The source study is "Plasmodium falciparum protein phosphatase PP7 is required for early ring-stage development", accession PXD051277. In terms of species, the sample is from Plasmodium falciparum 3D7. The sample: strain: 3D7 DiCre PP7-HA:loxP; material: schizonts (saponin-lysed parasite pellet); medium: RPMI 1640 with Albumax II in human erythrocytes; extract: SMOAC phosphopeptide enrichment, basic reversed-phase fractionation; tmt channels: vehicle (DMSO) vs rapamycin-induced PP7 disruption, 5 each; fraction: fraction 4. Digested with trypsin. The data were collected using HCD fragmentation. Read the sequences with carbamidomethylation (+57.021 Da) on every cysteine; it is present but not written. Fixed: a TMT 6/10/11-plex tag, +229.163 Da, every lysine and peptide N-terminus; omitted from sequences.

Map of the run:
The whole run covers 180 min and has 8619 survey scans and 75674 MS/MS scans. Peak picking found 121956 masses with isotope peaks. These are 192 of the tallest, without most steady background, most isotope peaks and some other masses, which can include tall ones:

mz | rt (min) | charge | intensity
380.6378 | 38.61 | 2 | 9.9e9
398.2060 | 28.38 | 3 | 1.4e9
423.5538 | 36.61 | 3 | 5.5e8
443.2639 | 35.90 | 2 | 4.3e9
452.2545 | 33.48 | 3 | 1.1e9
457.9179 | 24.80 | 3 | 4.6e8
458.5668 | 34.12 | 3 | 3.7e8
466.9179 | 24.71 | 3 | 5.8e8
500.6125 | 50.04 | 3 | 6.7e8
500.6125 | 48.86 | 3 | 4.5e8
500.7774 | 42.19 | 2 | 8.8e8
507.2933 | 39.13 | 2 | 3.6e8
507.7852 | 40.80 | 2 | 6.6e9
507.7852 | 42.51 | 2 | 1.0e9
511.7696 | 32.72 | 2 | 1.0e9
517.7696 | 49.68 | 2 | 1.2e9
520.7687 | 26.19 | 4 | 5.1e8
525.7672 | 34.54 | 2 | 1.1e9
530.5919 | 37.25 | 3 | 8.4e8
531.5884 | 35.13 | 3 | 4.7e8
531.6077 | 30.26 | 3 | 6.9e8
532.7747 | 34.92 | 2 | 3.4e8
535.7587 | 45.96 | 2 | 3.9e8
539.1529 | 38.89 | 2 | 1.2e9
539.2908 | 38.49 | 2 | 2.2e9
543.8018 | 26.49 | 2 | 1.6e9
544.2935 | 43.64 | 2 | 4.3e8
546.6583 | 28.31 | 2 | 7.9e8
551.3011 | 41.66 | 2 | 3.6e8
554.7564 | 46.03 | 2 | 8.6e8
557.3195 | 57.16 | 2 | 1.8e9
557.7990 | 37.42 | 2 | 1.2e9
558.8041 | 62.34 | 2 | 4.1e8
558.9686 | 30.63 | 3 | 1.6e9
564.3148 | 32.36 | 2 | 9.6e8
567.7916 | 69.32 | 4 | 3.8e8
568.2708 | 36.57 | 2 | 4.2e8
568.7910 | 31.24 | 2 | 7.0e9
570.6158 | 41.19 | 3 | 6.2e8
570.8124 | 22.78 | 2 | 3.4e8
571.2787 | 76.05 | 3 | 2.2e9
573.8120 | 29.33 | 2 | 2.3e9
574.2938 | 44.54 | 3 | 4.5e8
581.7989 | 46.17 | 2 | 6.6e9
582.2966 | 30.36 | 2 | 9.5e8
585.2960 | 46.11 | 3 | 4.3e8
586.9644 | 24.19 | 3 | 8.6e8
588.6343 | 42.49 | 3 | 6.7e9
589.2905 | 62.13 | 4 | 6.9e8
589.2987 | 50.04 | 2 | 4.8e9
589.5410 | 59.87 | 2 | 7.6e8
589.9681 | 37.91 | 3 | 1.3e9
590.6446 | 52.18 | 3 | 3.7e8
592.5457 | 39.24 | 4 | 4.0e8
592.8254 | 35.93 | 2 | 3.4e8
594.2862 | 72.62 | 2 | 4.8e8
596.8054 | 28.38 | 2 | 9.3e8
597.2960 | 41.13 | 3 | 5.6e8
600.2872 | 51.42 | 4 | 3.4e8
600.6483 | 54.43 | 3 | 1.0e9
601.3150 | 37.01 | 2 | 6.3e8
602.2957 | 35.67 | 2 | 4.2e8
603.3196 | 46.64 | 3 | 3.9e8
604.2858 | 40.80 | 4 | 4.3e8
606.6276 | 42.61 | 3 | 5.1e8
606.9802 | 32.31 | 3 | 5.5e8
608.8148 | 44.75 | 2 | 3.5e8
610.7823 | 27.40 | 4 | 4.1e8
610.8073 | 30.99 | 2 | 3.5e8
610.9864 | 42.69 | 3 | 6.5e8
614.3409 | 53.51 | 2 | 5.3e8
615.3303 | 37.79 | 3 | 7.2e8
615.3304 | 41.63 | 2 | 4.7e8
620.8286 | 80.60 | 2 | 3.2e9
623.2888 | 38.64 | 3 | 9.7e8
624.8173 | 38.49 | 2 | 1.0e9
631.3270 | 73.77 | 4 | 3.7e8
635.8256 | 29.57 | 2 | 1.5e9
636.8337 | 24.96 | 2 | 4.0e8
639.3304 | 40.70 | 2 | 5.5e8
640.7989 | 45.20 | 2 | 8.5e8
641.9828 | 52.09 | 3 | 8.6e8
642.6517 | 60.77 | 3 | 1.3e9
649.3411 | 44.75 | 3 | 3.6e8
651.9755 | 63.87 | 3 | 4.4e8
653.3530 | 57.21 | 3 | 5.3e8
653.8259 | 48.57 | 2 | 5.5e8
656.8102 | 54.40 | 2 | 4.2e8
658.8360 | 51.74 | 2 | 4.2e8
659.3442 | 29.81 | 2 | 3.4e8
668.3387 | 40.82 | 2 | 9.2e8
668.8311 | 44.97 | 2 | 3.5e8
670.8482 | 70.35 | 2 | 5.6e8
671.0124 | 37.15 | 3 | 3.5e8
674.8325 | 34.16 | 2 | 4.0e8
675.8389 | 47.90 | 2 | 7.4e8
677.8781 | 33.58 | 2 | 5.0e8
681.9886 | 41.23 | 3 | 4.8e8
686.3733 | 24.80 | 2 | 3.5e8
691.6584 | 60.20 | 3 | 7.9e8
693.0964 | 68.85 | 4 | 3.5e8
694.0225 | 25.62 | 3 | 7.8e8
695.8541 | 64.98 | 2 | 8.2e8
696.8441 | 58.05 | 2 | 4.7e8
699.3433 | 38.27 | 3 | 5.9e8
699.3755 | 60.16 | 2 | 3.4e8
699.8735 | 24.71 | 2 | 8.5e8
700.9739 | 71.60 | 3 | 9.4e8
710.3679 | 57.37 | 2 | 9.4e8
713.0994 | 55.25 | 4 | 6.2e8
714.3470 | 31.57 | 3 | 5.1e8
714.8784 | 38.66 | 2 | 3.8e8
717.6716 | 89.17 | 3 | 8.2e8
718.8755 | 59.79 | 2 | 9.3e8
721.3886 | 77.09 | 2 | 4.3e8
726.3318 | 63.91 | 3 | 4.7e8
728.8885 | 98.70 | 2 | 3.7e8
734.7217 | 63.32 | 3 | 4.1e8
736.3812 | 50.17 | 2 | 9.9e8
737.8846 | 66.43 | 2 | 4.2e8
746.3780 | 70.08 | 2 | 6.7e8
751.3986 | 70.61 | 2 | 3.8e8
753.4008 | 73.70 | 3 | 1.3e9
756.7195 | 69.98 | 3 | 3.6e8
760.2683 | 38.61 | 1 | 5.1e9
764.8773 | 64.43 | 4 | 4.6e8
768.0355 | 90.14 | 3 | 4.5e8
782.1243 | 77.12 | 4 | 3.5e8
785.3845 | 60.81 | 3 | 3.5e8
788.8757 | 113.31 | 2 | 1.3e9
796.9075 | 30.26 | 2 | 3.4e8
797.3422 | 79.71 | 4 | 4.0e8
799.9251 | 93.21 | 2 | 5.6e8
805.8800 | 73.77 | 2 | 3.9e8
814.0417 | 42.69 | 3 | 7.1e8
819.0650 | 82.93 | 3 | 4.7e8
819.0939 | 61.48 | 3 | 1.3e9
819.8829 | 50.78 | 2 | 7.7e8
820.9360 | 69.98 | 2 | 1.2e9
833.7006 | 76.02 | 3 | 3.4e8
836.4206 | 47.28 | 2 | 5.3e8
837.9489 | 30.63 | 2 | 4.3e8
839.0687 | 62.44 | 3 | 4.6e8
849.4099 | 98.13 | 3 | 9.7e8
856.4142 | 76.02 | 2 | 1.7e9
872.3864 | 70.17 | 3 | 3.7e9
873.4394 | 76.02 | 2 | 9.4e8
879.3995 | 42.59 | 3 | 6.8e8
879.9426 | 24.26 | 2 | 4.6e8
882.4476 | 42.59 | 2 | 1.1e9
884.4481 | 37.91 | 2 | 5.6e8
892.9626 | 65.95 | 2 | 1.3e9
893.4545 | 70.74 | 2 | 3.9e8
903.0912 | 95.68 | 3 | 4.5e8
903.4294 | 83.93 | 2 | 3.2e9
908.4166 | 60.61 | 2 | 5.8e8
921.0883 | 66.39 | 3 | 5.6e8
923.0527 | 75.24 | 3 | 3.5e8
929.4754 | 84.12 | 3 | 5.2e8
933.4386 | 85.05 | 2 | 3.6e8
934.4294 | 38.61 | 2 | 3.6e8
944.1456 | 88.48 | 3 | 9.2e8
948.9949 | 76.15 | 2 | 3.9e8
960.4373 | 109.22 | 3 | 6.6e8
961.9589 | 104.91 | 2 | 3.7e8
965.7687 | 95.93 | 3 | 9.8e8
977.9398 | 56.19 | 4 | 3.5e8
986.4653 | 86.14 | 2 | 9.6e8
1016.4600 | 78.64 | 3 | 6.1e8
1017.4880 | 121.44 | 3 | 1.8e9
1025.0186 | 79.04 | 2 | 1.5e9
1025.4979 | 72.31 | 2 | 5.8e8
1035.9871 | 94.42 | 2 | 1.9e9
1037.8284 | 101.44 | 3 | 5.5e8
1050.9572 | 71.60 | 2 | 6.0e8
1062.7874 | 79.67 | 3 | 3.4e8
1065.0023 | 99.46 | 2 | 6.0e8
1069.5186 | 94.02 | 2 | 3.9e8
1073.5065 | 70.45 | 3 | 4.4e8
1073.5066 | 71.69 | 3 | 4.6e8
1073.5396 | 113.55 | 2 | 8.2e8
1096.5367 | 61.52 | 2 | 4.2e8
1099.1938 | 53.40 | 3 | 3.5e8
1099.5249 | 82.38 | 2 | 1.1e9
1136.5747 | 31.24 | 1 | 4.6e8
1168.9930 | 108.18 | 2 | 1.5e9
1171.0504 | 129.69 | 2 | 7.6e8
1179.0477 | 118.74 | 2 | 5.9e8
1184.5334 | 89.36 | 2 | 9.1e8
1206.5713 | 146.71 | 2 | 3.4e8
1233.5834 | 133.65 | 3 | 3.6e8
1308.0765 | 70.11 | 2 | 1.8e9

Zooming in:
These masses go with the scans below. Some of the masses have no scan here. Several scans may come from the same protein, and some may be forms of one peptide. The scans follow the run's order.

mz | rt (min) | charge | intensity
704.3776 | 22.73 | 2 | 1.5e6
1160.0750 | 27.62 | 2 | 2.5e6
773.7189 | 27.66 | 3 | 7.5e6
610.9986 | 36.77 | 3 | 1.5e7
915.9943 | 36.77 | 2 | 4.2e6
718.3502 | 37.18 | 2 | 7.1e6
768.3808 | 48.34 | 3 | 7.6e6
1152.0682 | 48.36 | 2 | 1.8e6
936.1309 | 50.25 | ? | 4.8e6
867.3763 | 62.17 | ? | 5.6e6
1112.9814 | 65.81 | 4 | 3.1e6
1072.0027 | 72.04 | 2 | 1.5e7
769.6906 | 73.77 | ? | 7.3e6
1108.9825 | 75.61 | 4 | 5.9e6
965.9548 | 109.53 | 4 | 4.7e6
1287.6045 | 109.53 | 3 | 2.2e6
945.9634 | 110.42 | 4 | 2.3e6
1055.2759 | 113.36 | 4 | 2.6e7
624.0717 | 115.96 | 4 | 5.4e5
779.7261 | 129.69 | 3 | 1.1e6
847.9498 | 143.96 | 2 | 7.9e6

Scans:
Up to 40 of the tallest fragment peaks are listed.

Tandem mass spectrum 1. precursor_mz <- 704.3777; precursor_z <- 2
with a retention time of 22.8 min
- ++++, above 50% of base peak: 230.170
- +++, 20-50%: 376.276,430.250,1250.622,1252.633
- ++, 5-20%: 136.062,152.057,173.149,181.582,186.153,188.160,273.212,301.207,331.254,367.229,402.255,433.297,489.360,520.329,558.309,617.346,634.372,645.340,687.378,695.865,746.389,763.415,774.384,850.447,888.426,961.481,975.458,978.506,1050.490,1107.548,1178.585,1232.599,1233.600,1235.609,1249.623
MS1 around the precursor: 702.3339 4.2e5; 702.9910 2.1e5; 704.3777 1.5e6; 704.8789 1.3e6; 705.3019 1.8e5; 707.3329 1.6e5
Interpretation: AEQSENSGK
Conf.: near certain
Explained peaks: {"intact tag": 230.17, "a1": 273.21, "b1": 301.21, "y1": 376.28, "a2": 402.26, "b2": 430.25, "y2": 433.30, "y3": 520.33, "b3": 558.31, "y4-NH3": 617.35, "y4": 634.37, "b4": 645.34, "precursor-NH3²⁺": 695.87, "y5-NH3": 746.39, "y5": 763.42, "b5": 774.38, "y6": 850.45, "b6": 888.43, "y7-NH3": 961.48, "b7": 975.46, "y7": 978.51, "y8": 1107.55}

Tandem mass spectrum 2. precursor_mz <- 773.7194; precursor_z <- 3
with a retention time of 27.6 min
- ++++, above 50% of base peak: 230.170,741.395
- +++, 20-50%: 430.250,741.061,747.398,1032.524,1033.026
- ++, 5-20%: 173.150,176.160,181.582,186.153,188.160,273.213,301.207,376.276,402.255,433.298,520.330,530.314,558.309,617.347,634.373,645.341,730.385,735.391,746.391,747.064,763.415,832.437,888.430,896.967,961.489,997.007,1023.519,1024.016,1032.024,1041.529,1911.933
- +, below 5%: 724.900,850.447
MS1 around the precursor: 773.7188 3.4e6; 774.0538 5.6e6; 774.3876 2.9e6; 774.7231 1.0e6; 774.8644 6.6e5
Against scan 1, this peptide measures about 911.40 Da heavier. The peaks in common include scan 1's b4, b6, y1, y2, y3, y4, y5 and y6.
Interpretation: AEQSENS[+79.9663]GKSENSGK
Conf.: very likely
Competing matches: AEQSENSGKS[+79.9663]ENSGK (long shot)
The site of the modification is ambiguous.
Explained peaks, assuming the first: {"intact tag": 230.17, "a1": 273.21, "b1": 301.21, "y1": 376.28, "a2": 402.26, "b2": 430.25, "y2": 433.30, "y3": 520.33, "a3": 530.31, "b3": 558.31, "y4-NH3": 617.35, "y4": 634.37, "b4": 645.34, "precursor-H3PO4³⁺": 741.06, "y5-NH3": 746.39, "y5": 763.42, "y6-H2O": 832.44, "y6": 850.45, "b6": 888.43}

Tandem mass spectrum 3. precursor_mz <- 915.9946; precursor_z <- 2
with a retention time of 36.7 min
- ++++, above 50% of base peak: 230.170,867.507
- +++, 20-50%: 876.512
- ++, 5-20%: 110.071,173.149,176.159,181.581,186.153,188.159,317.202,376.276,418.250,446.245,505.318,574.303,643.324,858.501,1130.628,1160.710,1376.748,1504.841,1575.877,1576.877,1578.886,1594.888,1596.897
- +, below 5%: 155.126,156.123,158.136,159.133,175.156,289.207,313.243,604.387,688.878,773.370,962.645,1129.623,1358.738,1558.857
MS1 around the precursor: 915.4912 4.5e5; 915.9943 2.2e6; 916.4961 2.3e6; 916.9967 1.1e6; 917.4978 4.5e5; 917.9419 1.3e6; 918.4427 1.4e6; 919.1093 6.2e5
Interpretation: SEQS[+79.9663]EKVEK
Conf.: near certain
Explained peaks: {"intact tag": 230.17, "a1": 289.21, "b1": 317.20, "y1": 376.28, "a2": 418.25, "b2": 446.25, "y2": 505.32, "b3": 574.30, "y3": 604.39, "b4-H3PO4": 643.32, "b6-H3PO4": 1129.62}

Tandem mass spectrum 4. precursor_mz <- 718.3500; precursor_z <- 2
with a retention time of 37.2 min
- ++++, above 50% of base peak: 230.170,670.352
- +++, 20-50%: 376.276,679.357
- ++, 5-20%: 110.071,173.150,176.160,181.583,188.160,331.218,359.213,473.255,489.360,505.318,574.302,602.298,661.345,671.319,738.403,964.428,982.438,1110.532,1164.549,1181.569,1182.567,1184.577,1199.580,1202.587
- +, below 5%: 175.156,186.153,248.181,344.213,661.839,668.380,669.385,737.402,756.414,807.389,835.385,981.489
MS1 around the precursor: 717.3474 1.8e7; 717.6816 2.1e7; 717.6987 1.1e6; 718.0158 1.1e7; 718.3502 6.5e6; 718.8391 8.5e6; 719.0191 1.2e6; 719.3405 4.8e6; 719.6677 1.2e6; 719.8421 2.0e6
Interpretation: ENET[+79.9663]FEK picked at isotope +1
Conf.: long shot
Competing matches: ENES[+79.9663]QYK (long shot)
Explained peaks, assuming the first: {"intact tag": 230.17, "a1": 331.22, "b1": 359.21, "y1": 376.28, "b2": 473.26, "y2": 505.32, "a3": 574.30, "b3": 602.30}

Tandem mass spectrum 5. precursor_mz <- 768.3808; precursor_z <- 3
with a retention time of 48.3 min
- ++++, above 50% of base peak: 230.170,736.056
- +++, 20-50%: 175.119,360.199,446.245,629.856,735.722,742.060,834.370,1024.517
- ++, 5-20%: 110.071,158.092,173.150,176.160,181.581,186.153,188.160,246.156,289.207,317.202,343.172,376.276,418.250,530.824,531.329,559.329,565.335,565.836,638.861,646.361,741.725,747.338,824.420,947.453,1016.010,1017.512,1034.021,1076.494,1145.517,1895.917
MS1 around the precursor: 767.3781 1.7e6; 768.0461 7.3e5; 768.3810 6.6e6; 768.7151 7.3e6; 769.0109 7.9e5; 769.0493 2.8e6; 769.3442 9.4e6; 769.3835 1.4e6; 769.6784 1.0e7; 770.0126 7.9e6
Interpretation: SEISGKS[+79.9663]EISGNSENAR
Conf.: near certain
Explained peaks: {"y1-NH3": 158.09, "y1": 175.12, "intact tag": 230.17, "y2": 246.16, "a1": 289.21, "b1": 317.20, "y3-NH3": 343.17, "y3": 360.20, "a2": 418.25, "b2": 446.25, "b6²⁺": 530.82, "a3": 531.33, "b3": 559.33, "b7-H3PO4²⁺": 565.34, "b7-H3PO4²⁺ M+1": 565.84, "b8-H3PO4²⁺": 629.86, "b4": 646.36, "precursor-H3PO4³⁺": 735.72, "y7": 747.34, "y8": 834.37, "y9": 947.45, "y10": 1076.49, "y11-H3PO4": 1145.52}

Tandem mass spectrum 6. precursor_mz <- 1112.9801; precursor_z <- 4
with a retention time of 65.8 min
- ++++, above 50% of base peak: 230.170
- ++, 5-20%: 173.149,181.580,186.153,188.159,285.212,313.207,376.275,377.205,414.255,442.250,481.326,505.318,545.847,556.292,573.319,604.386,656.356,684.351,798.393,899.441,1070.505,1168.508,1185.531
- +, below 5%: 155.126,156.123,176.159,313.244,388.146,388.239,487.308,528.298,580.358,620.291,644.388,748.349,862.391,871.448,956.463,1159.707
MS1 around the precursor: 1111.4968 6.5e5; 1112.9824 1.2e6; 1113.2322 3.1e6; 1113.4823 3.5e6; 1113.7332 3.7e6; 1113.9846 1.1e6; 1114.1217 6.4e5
Interpretation: M[+15.9949]ENQNT[+79.9663]GNDVNS[+79.9663]GNS[+79.9663]ENAEKSEQS[+79.9663]EKVEK
Conf.: long shot
Competing matches: M[+15.9949]ENQNT[+79.9663]GNDVNS[+79.9663]GNSENAEKS[+79.9663]EQS[+79.9663]EKVEK (long shot); M[+15.9949]ENQNT[+79.9663]GNDVNSGNS[+79.9663]ENAEKS[+79.9663]EQS[+79.9663]EKVEK (long shot); M[+15.9949]ENQNTGNDVNS[+79.9663]GNS[+79.9663]ENAEKS[+79.9663]EQS[+79.9663]EKVEK (long shot)
The site of the modification is ambiguous.
Explained peaks, assuming the first: {"intact tag": 230.17, "y1": 376.28, "b1": 377.21, "b2-CH4SO": 442.25, "y4²⁺": 481.33, "y2-H2O": 487.31, "y2": 505.32, "y5²⁺": 545.85, "b3-CH4SO": 556.29, "y6-H3PO4²⁺": 580.36, "y3": 604.39, "b3": 620.29, "y7-H3PO4²⁺": 644.39, "b4-CH4SO": 684.35, "b4": 748.35, "b5-CH4SO": 798.39, "b5": 862.39, "y6-H3PO4": 1159.71}

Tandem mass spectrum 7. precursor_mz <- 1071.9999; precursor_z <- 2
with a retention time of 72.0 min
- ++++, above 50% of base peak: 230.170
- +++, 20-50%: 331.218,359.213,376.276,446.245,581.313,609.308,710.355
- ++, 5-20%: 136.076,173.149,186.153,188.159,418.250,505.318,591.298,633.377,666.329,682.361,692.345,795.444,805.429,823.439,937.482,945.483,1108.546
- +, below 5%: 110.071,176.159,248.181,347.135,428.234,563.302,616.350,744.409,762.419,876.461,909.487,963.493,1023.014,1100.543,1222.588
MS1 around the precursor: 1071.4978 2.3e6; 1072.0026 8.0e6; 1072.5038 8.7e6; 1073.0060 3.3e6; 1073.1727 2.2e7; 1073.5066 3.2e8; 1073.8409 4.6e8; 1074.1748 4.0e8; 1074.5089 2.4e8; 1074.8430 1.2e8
Interpretation: ESYTLNYS[+79.9663]NEQEK
Conf.: near certain
Explained peaks: {"imm. Y": 136.08, "intact tag": 230.17, "a1": 331.22, "b1": 359.21, "y1": 376.28, "a2": 418.25, "b2-H2O": 428.23, "b2": 446.25, "y2": 505.32, "a3": 581.31, "b3-H2O": 591.30, "b3": 609.31, "y3-NH3": 616.35, "y3": 633.38, "a4": 682.36, "b4-H2O": 692.35, "b4": 710.36, "y4-H2O": 744.41, "y4": 762.42, "a5": 795.44, "b5-H2O": 805.43, "b5": 823.44, "y5": 876.46, "a6": 909.49, "b6": 937.48, "y6-H3PO4": 945.48, "precursor-H3PO4²⁺": 1023.01, "b7": 1100.54, "y7-H3PO4": 1108.55, "y8-H3PO4": 1222.59}

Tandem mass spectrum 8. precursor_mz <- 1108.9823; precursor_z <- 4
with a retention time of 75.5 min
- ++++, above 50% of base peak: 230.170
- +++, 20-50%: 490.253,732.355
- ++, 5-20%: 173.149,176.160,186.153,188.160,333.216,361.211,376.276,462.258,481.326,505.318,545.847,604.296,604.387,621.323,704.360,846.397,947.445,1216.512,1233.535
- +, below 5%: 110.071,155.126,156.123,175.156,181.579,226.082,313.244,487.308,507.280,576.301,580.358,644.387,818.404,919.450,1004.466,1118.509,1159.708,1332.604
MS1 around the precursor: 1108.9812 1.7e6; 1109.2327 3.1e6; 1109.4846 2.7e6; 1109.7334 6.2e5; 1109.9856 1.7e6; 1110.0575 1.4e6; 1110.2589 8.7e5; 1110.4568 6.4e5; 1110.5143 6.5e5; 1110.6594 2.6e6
Against scan 3, this peptide measures about 2601.93 Da heavier. The peaks in common include scan 3's y1, y2 and y3.
Interpretation: MENQNTGNDVNS[+79.9663]GNS[+79.9663]ENAEKS[+79.9663]EQS[+79.9663]EKVEK
Conf.: very likely
Explained peaks: {"intact tag": 230.17, "a1": 333.22, "b1": 361.21, "y1": 376.28, "a2": 462.26, "y4²⁺": 481.33, "y2-H2O": 487.31, "b2": 490.25, "y2": 505.32, "y5²⁺": 545.85, "a3": 576.30, "y6-H3PO4²⁺": 580.36, "b3": 604.30, "y3": 604.39, "y7-H3PO4²⁺": 644.39, "a4": 704.36, "b4": 732.36, "a5": 818.40, "b5": 846.40, "a6": 919.45, "b6": 947.45, "b7": 1004.47, "b8": 1118.51, "y6-H3PO4": 1159.71, "b9-NH3": 1216.51, "b9": 1233.54, "b10": 1332.60}

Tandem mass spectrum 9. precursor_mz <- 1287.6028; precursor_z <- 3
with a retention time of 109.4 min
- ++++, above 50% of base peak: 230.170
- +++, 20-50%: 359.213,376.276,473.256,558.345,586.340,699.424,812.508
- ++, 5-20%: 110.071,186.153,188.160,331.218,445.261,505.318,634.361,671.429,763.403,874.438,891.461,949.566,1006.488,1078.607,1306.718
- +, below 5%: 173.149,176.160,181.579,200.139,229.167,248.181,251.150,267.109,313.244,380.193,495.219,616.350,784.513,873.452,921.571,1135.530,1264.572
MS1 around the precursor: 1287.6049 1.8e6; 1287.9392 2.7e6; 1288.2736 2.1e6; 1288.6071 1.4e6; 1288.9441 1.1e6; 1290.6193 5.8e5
Interpretation: ENIILHEIDKS[+79.9663]S[+79.9663]ENQEVEEDQEEEK
Conf.: near certain
Explained peaks: {"imm. H": 110.07, "intact tag": 230.17, "int. LH": 251.15, "int. HE": 267.11, "a1": 331.22, "b1": 359.21, "y1": 376.28, "int. LHE": 380.19, "a2": 445.26, "b2": 473.26, "int. HEID": 495.22, "y2": 505.32, "a3": 558.35, "b3": 586.34, "y3-H2O": 616.35, "y3": 634.36, "a4": 671.43, "b4": 699.42, "y4": 763.40, "a5": 784.51, "b5": 812.51, "y5-H2O": 873.45, "y5-NH3": 874.44, "y5": 891.46, "a6": 921.57, "b6": 949.57, "y6": 1006.49, "b7": 1078.61, "y7": 1135.53, "y8": 1264.57, "b9": 1306.72}

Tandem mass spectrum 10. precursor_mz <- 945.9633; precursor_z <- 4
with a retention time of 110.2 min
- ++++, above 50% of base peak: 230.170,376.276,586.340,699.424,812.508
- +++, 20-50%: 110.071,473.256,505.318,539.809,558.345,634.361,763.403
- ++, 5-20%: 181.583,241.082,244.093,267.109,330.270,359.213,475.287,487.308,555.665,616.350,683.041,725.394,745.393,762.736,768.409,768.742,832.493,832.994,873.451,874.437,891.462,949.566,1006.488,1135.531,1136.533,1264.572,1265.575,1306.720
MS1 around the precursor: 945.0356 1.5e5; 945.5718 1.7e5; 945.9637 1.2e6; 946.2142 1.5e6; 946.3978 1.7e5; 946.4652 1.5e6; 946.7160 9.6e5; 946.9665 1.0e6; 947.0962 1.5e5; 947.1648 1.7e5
Compared with scan 9, the neutral mass is about 79.96 Da lighter. Shared peaks include scan 9's y1, y2, y3, y4, y5, y6, y7 and y8.
Interpretation: ENIILHEIDKSS[+79.9663]ENQEVEEDQEEEK
Conf.: toss-up
Competing matches: ENIILHEIDKS[+79.9663]SENQEVEEDQEEEK (toss-up)
The site of the modification is ambiguous.
Explained peaks, assuming the first: {"imm. H": 110.07, "intact tag": 230.17, "int. EN": 244.09, "int. HE": 267.11, "b1": 359.21, "y1": 376.28, "b2": 473.26, "b6²⁺": 475.29, "y2-H2O": 487.31, "y2": 505.32, "b7²⁺": 539.81, "a3": 558.35, "b3": 586.34, "y3-H2O": 616.35, "y3": 634.36, "b4": 699.42, "y4-H2O": 745.39, "y4": 763.40, "b5": 812.51, "b10²⁺": 832.49, "b10²⁺ M+1": 832.99, "y5-H2O": 873.45, "y5-NH3": 874.44, "y5": 891.46, "b6": 949.57, "y6": 1006.49, "y7": 1135.53, "y7 M+1": 1136.53, "y8": 1264.57, "y8 M+1": 1265.58, "b9": 1306.72}

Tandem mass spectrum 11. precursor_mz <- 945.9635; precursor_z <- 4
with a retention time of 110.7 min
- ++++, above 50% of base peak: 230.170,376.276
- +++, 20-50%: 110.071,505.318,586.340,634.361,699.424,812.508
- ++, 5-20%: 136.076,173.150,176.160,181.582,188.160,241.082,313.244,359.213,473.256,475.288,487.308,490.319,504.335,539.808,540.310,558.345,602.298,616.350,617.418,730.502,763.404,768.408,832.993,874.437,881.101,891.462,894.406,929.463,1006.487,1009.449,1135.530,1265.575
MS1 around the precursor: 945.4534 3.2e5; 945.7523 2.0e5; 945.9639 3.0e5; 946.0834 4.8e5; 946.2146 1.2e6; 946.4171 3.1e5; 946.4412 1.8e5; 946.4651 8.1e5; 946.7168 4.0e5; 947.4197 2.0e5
Relative to scan 9, this peptide measures about 79.96 Da lighter. Shared peaks include that scan's b5, y1, y2, y3, y4, y5, y6 and y7.
Interpretation: ENIILHEIDKSS[+79.9663]ENQEVEEDQEEEK
Conf.: toss-up
Competing matches: ENIILHEIDKS[+79.9663]SENQEVEEDQEEEK (toss-up)
The site of the modification is ambiguous.
Explained peaks, assuming the first: {"imm. H": 110.07, "intact tag": 230.17, "b1": 359.21, "y1": 376.28, "b2": 473.26, "b6²⁺": 475.29, "y2-H2O": 487.31, "y2": 505.32, "b7²⁺": 539.81, "b7²⁺ M+1": 540.31, "a3": 558.35, "b3": 586.34, "y3-H2O": 616.35, "y3": 634.36, "b4": 699.42, "y4": 763.40, "b5": 812.51, "y5-NH3": 874.44, "y5": 891.46, "y6": 1006.49, "y7": 1135.53}

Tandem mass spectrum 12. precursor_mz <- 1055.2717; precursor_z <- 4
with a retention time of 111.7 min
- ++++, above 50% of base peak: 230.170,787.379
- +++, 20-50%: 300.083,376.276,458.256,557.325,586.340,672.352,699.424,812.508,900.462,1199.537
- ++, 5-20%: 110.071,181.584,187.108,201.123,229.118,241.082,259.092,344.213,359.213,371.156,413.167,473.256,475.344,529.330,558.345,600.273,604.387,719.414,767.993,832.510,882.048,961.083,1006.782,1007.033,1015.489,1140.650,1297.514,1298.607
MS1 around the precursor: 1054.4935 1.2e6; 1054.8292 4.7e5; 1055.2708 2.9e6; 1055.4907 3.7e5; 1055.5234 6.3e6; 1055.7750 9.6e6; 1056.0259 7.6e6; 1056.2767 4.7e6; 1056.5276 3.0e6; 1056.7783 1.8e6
Relative to scan 9, the neutral mass is about 357.27 Da heavier. The peaks in common include scan 9's b1, b2, b3, b4, b5 and y1.
Interpretation: ENIILHEIDKS[+79.9663]S[+79.9663]ENQEVEEDQEEEKK
Conf.: toss-up
Explained peaks: {"imm. H": 110.07, "intact tag": 230.17, "b1": 359.21, "y1": 376.28, "b2": 473.26, "a3": 558.35, "b3": 586.34, "b4": 699.42, "b5": 812.51}

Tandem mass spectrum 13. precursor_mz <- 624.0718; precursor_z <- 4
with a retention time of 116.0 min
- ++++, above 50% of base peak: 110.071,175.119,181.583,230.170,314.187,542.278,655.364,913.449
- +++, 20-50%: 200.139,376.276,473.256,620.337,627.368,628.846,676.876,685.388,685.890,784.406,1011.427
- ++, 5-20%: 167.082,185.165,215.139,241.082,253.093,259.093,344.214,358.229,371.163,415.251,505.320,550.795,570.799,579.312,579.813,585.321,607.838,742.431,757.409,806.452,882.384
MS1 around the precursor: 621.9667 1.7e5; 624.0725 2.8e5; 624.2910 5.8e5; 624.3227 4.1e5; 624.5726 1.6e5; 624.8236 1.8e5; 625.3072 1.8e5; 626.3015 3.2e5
Interpretation: QDS[+79.9663]LEELIVAIRNNEERR
Conf.: near certain
Explained peaks: {"y1": 175.12, "intact tag": 230.17, "int. EE-H2O": 241.08, "int. EE": 259.09, "b1": 358.23, "b2": 473.26, "b3-H3PO4": 542.28, "y9-NH3²⁺": 570.80, "y9²⁺": 579.31, "y9²⁺ M+1": 579.81, "y10-NH3²⁺": 620.34, "y10²⁺": 628.85, "b4-H3PO4": 655.36, "y11-NH3²⁺": 676.88, "y11²⁺": 685.39, "y11²⁺ M+1": 685.89, "b5-H3PO4": 784.41, "y13²⁺": 806.45, "b5": 882.38, "b6-H3PO4": 913.45, "b6": 1011.43}

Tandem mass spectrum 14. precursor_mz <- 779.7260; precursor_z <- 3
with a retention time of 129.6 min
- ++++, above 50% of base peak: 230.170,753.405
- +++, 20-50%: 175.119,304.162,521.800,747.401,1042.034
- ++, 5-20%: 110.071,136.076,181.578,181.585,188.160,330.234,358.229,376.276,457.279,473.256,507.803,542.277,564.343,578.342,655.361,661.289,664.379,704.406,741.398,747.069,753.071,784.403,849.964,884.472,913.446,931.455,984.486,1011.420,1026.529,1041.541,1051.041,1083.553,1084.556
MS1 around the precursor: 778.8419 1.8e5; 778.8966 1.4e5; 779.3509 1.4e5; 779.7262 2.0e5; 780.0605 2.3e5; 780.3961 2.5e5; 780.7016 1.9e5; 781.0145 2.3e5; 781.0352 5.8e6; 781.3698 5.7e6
Against scan 13, the neutral mass is about 156.10 Da lighter. Recurring here: that scan's b1, b2, b6 and y1.
Interpretation: QDS[+79.9663]LEELIVAIRNNEER
Conf.: near certain
Explained peaks: {"y1": 175.12, "intact tag": 230.17, "y2": 304.16, "a1": 330.23, "b1": 358.23, "b2": 473.26, "b3-H3PO4": 542.28, "b4-H3PO4": 655.36, "y5": 661.29, "precursor-H3PO4³⁺": 747.07, "b5-H3PO4": 784.40, "b6-H3PO4": 913.45, "y8-NH3": 984.49, "b6": 1011.42, "b7-H3PO4": 1026.53, "y9-NH3": 1083.55, "y9-NH3 M+1": 1084.56}

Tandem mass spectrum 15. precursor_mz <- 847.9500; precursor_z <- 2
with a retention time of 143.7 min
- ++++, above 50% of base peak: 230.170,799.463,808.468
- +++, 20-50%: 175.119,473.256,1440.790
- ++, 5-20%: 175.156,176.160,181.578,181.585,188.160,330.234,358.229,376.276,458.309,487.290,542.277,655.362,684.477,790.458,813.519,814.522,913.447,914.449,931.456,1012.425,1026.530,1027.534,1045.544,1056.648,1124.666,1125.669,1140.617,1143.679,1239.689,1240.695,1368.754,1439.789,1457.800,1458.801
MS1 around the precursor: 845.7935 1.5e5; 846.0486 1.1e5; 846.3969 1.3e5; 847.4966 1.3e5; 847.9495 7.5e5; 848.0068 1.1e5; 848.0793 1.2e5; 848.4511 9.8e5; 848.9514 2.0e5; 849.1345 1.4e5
Compared with scan 14, the neutral mass is about 642.27 Da lighter. Shared peaks include that scan's b1, b2 and y1.
Interpretation: QDS[+79.9663]LEELIVAIR
Conf.: near certain
Explained peaks: {"y1": 175.12, "intact tag": 230.17, "a1": 330.23, "b1": 358.23, "y4": 458.31, "b2": 473.26, "b3-H3PO4": 542.28, "b4-H3PO4": 655.36, "y6": 684.48, "y7": 813.52, "b6-H3PO4": 913.45, "b6-H3PO4 M+1": 914.45, "b7-H3PO4": 1026.53, "y10-H3PO4": 1124.67, "y11-H3PO4": 1239.69, "y11-H3PO4 M+1": 1240.70}

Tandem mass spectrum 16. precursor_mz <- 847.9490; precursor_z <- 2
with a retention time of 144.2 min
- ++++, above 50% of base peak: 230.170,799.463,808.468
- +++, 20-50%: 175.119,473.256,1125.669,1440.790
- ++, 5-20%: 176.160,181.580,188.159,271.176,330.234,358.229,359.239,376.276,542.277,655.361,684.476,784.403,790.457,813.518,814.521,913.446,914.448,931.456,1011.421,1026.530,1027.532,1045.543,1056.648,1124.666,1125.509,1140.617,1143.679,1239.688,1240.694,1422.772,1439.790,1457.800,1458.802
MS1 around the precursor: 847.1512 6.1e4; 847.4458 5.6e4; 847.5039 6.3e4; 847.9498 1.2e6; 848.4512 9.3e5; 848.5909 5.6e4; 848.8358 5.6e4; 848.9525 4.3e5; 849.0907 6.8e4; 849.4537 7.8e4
The same precursor as scan 15. Shared peaks include that scan's b1, b2, y1, y6 and y7.
Interpretation: QDS[+79.9663]LEELIVAIR
Conf.: near certain
Explained peaks: {"y1": 175.12, "intact tag": 230.17, "y2-NH3": 271.18, "a1": 330.23, "b1": 358.23, "y3": 359.24, "b2": 473.26, "b3-H3PO4": 542.28, "b4-H3PO4": 655.36, "y6": 684.48, "b5-H3PO4": 784.40, "y7": 813.52, "b6-H3PO4": 913.45, "b6": 1011.42, "b7-H3PO4": 1026.53, "y10-H3PO4": 1124.67, "y11-H3PO4": 1239.69}

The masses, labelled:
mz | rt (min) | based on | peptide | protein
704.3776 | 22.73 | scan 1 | AEQSENSGK | DnaJ protein, putative (Q8IKA6)
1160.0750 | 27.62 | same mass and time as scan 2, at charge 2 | AEQSENS[+79.9663]GKSENSGK (site uncertain) | DnaJ protein, putative (Q8IKA6)
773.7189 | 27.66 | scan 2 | AEQSENS[+79.9663]GKSENSGK (site uncertain) | DnaJ protein, putative (Q8IKA6)
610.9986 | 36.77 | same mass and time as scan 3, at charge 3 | SEQS[+79.9663]EKVEK | DnaJ protein, putative (Q8IKA6)
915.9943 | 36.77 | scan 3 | SEQS[+79.9663]EKVEK | DnaJ protein, putative (Q8IKA6)
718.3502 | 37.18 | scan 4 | ENET[+79.9663]FEK picked at isotope +1 (only a guess) | -
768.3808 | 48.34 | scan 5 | SEISGKS[+79.9663]EISGNSENAR | DnaJ protein, putative (Q8IKA6)
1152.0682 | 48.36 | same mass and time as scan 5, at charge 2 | SEISGKS[+79.9663]EISGNSENAR | DnaJ protein, putative (Q8IKA6)
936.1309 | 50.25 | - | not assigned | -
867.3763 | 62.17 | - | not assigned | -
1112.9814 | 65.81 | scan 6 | M[+15.9949]ENQNT[+79.9663]GNDVNS[+79.9663]GNS[+79.9663]ENAEKSEQS[+79.9663]EKVEK (site uncertain) | DnaJ protein, putative (Q8IKA6)
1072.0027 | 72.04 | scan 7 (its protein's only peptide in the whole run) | ESYTLNYS[+79.9663]NEQEK | Uncharacterized protein (Q8I2M7) (rests on one peptide)
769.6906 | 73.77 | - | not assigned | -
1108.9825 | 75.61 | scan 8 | MENQNTGNDVNS[+79.9663]GNS[+79.9663]ENAEKS[+79.9663]EQS[+79.9663]EKVEK | DnaJ protein, putative (Q8IKA6)
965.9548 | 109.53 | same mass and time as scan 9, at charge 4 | ENIILHEIDKS[+79.9663]S[+79.9663]ENQEVEEDQEEEK | WD repeat-containing protein, putative (Q8I5A2)
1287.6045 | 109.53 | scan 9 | ENIILHEIDKS[+79.9663]S[+79.9663]ENQEVEEDQEEEK | WD repeat-containing protein, putative (Q8I5A2)
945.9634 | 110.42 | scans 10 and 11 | ENIILHEIDKSS[+79.9663]ENQEVEEDQEEEK (site uncertain) | WD repeat-containing protein, putative (Q8I5A2)
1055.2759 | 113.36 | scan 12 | ENIILHEIDKS[+79.9663]S[+79.9663]ENQEVEEDQEEEKK (uncertain) | WD repeat-containing protein, putative (Q8I5A2), if the peptide is right
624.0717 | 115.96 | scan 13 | QDS[+79.9663]LEELIVAIRNNEERR | DnaJ protein, putative (Q8IKA6)
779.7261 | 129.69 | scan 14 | QDS[+79.9663]LEELIVAIRNNEER | DnaJ protein, putative (Q8IKA6)
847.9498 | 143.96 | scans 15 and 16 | QDS[+79.9663]LEELIVAIR | DnaJ protein, putative (Q8IKA6)

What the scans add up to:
- Scans 1, 2, 3, 5, 6, 8, 13, 14, 15 and 16: 8 peptides of DnaJ protein, putative (PF3D7_1473200, Q8IKA6). These scans cover residues 80-108, 112-143 and 384-401 of its 454 residues.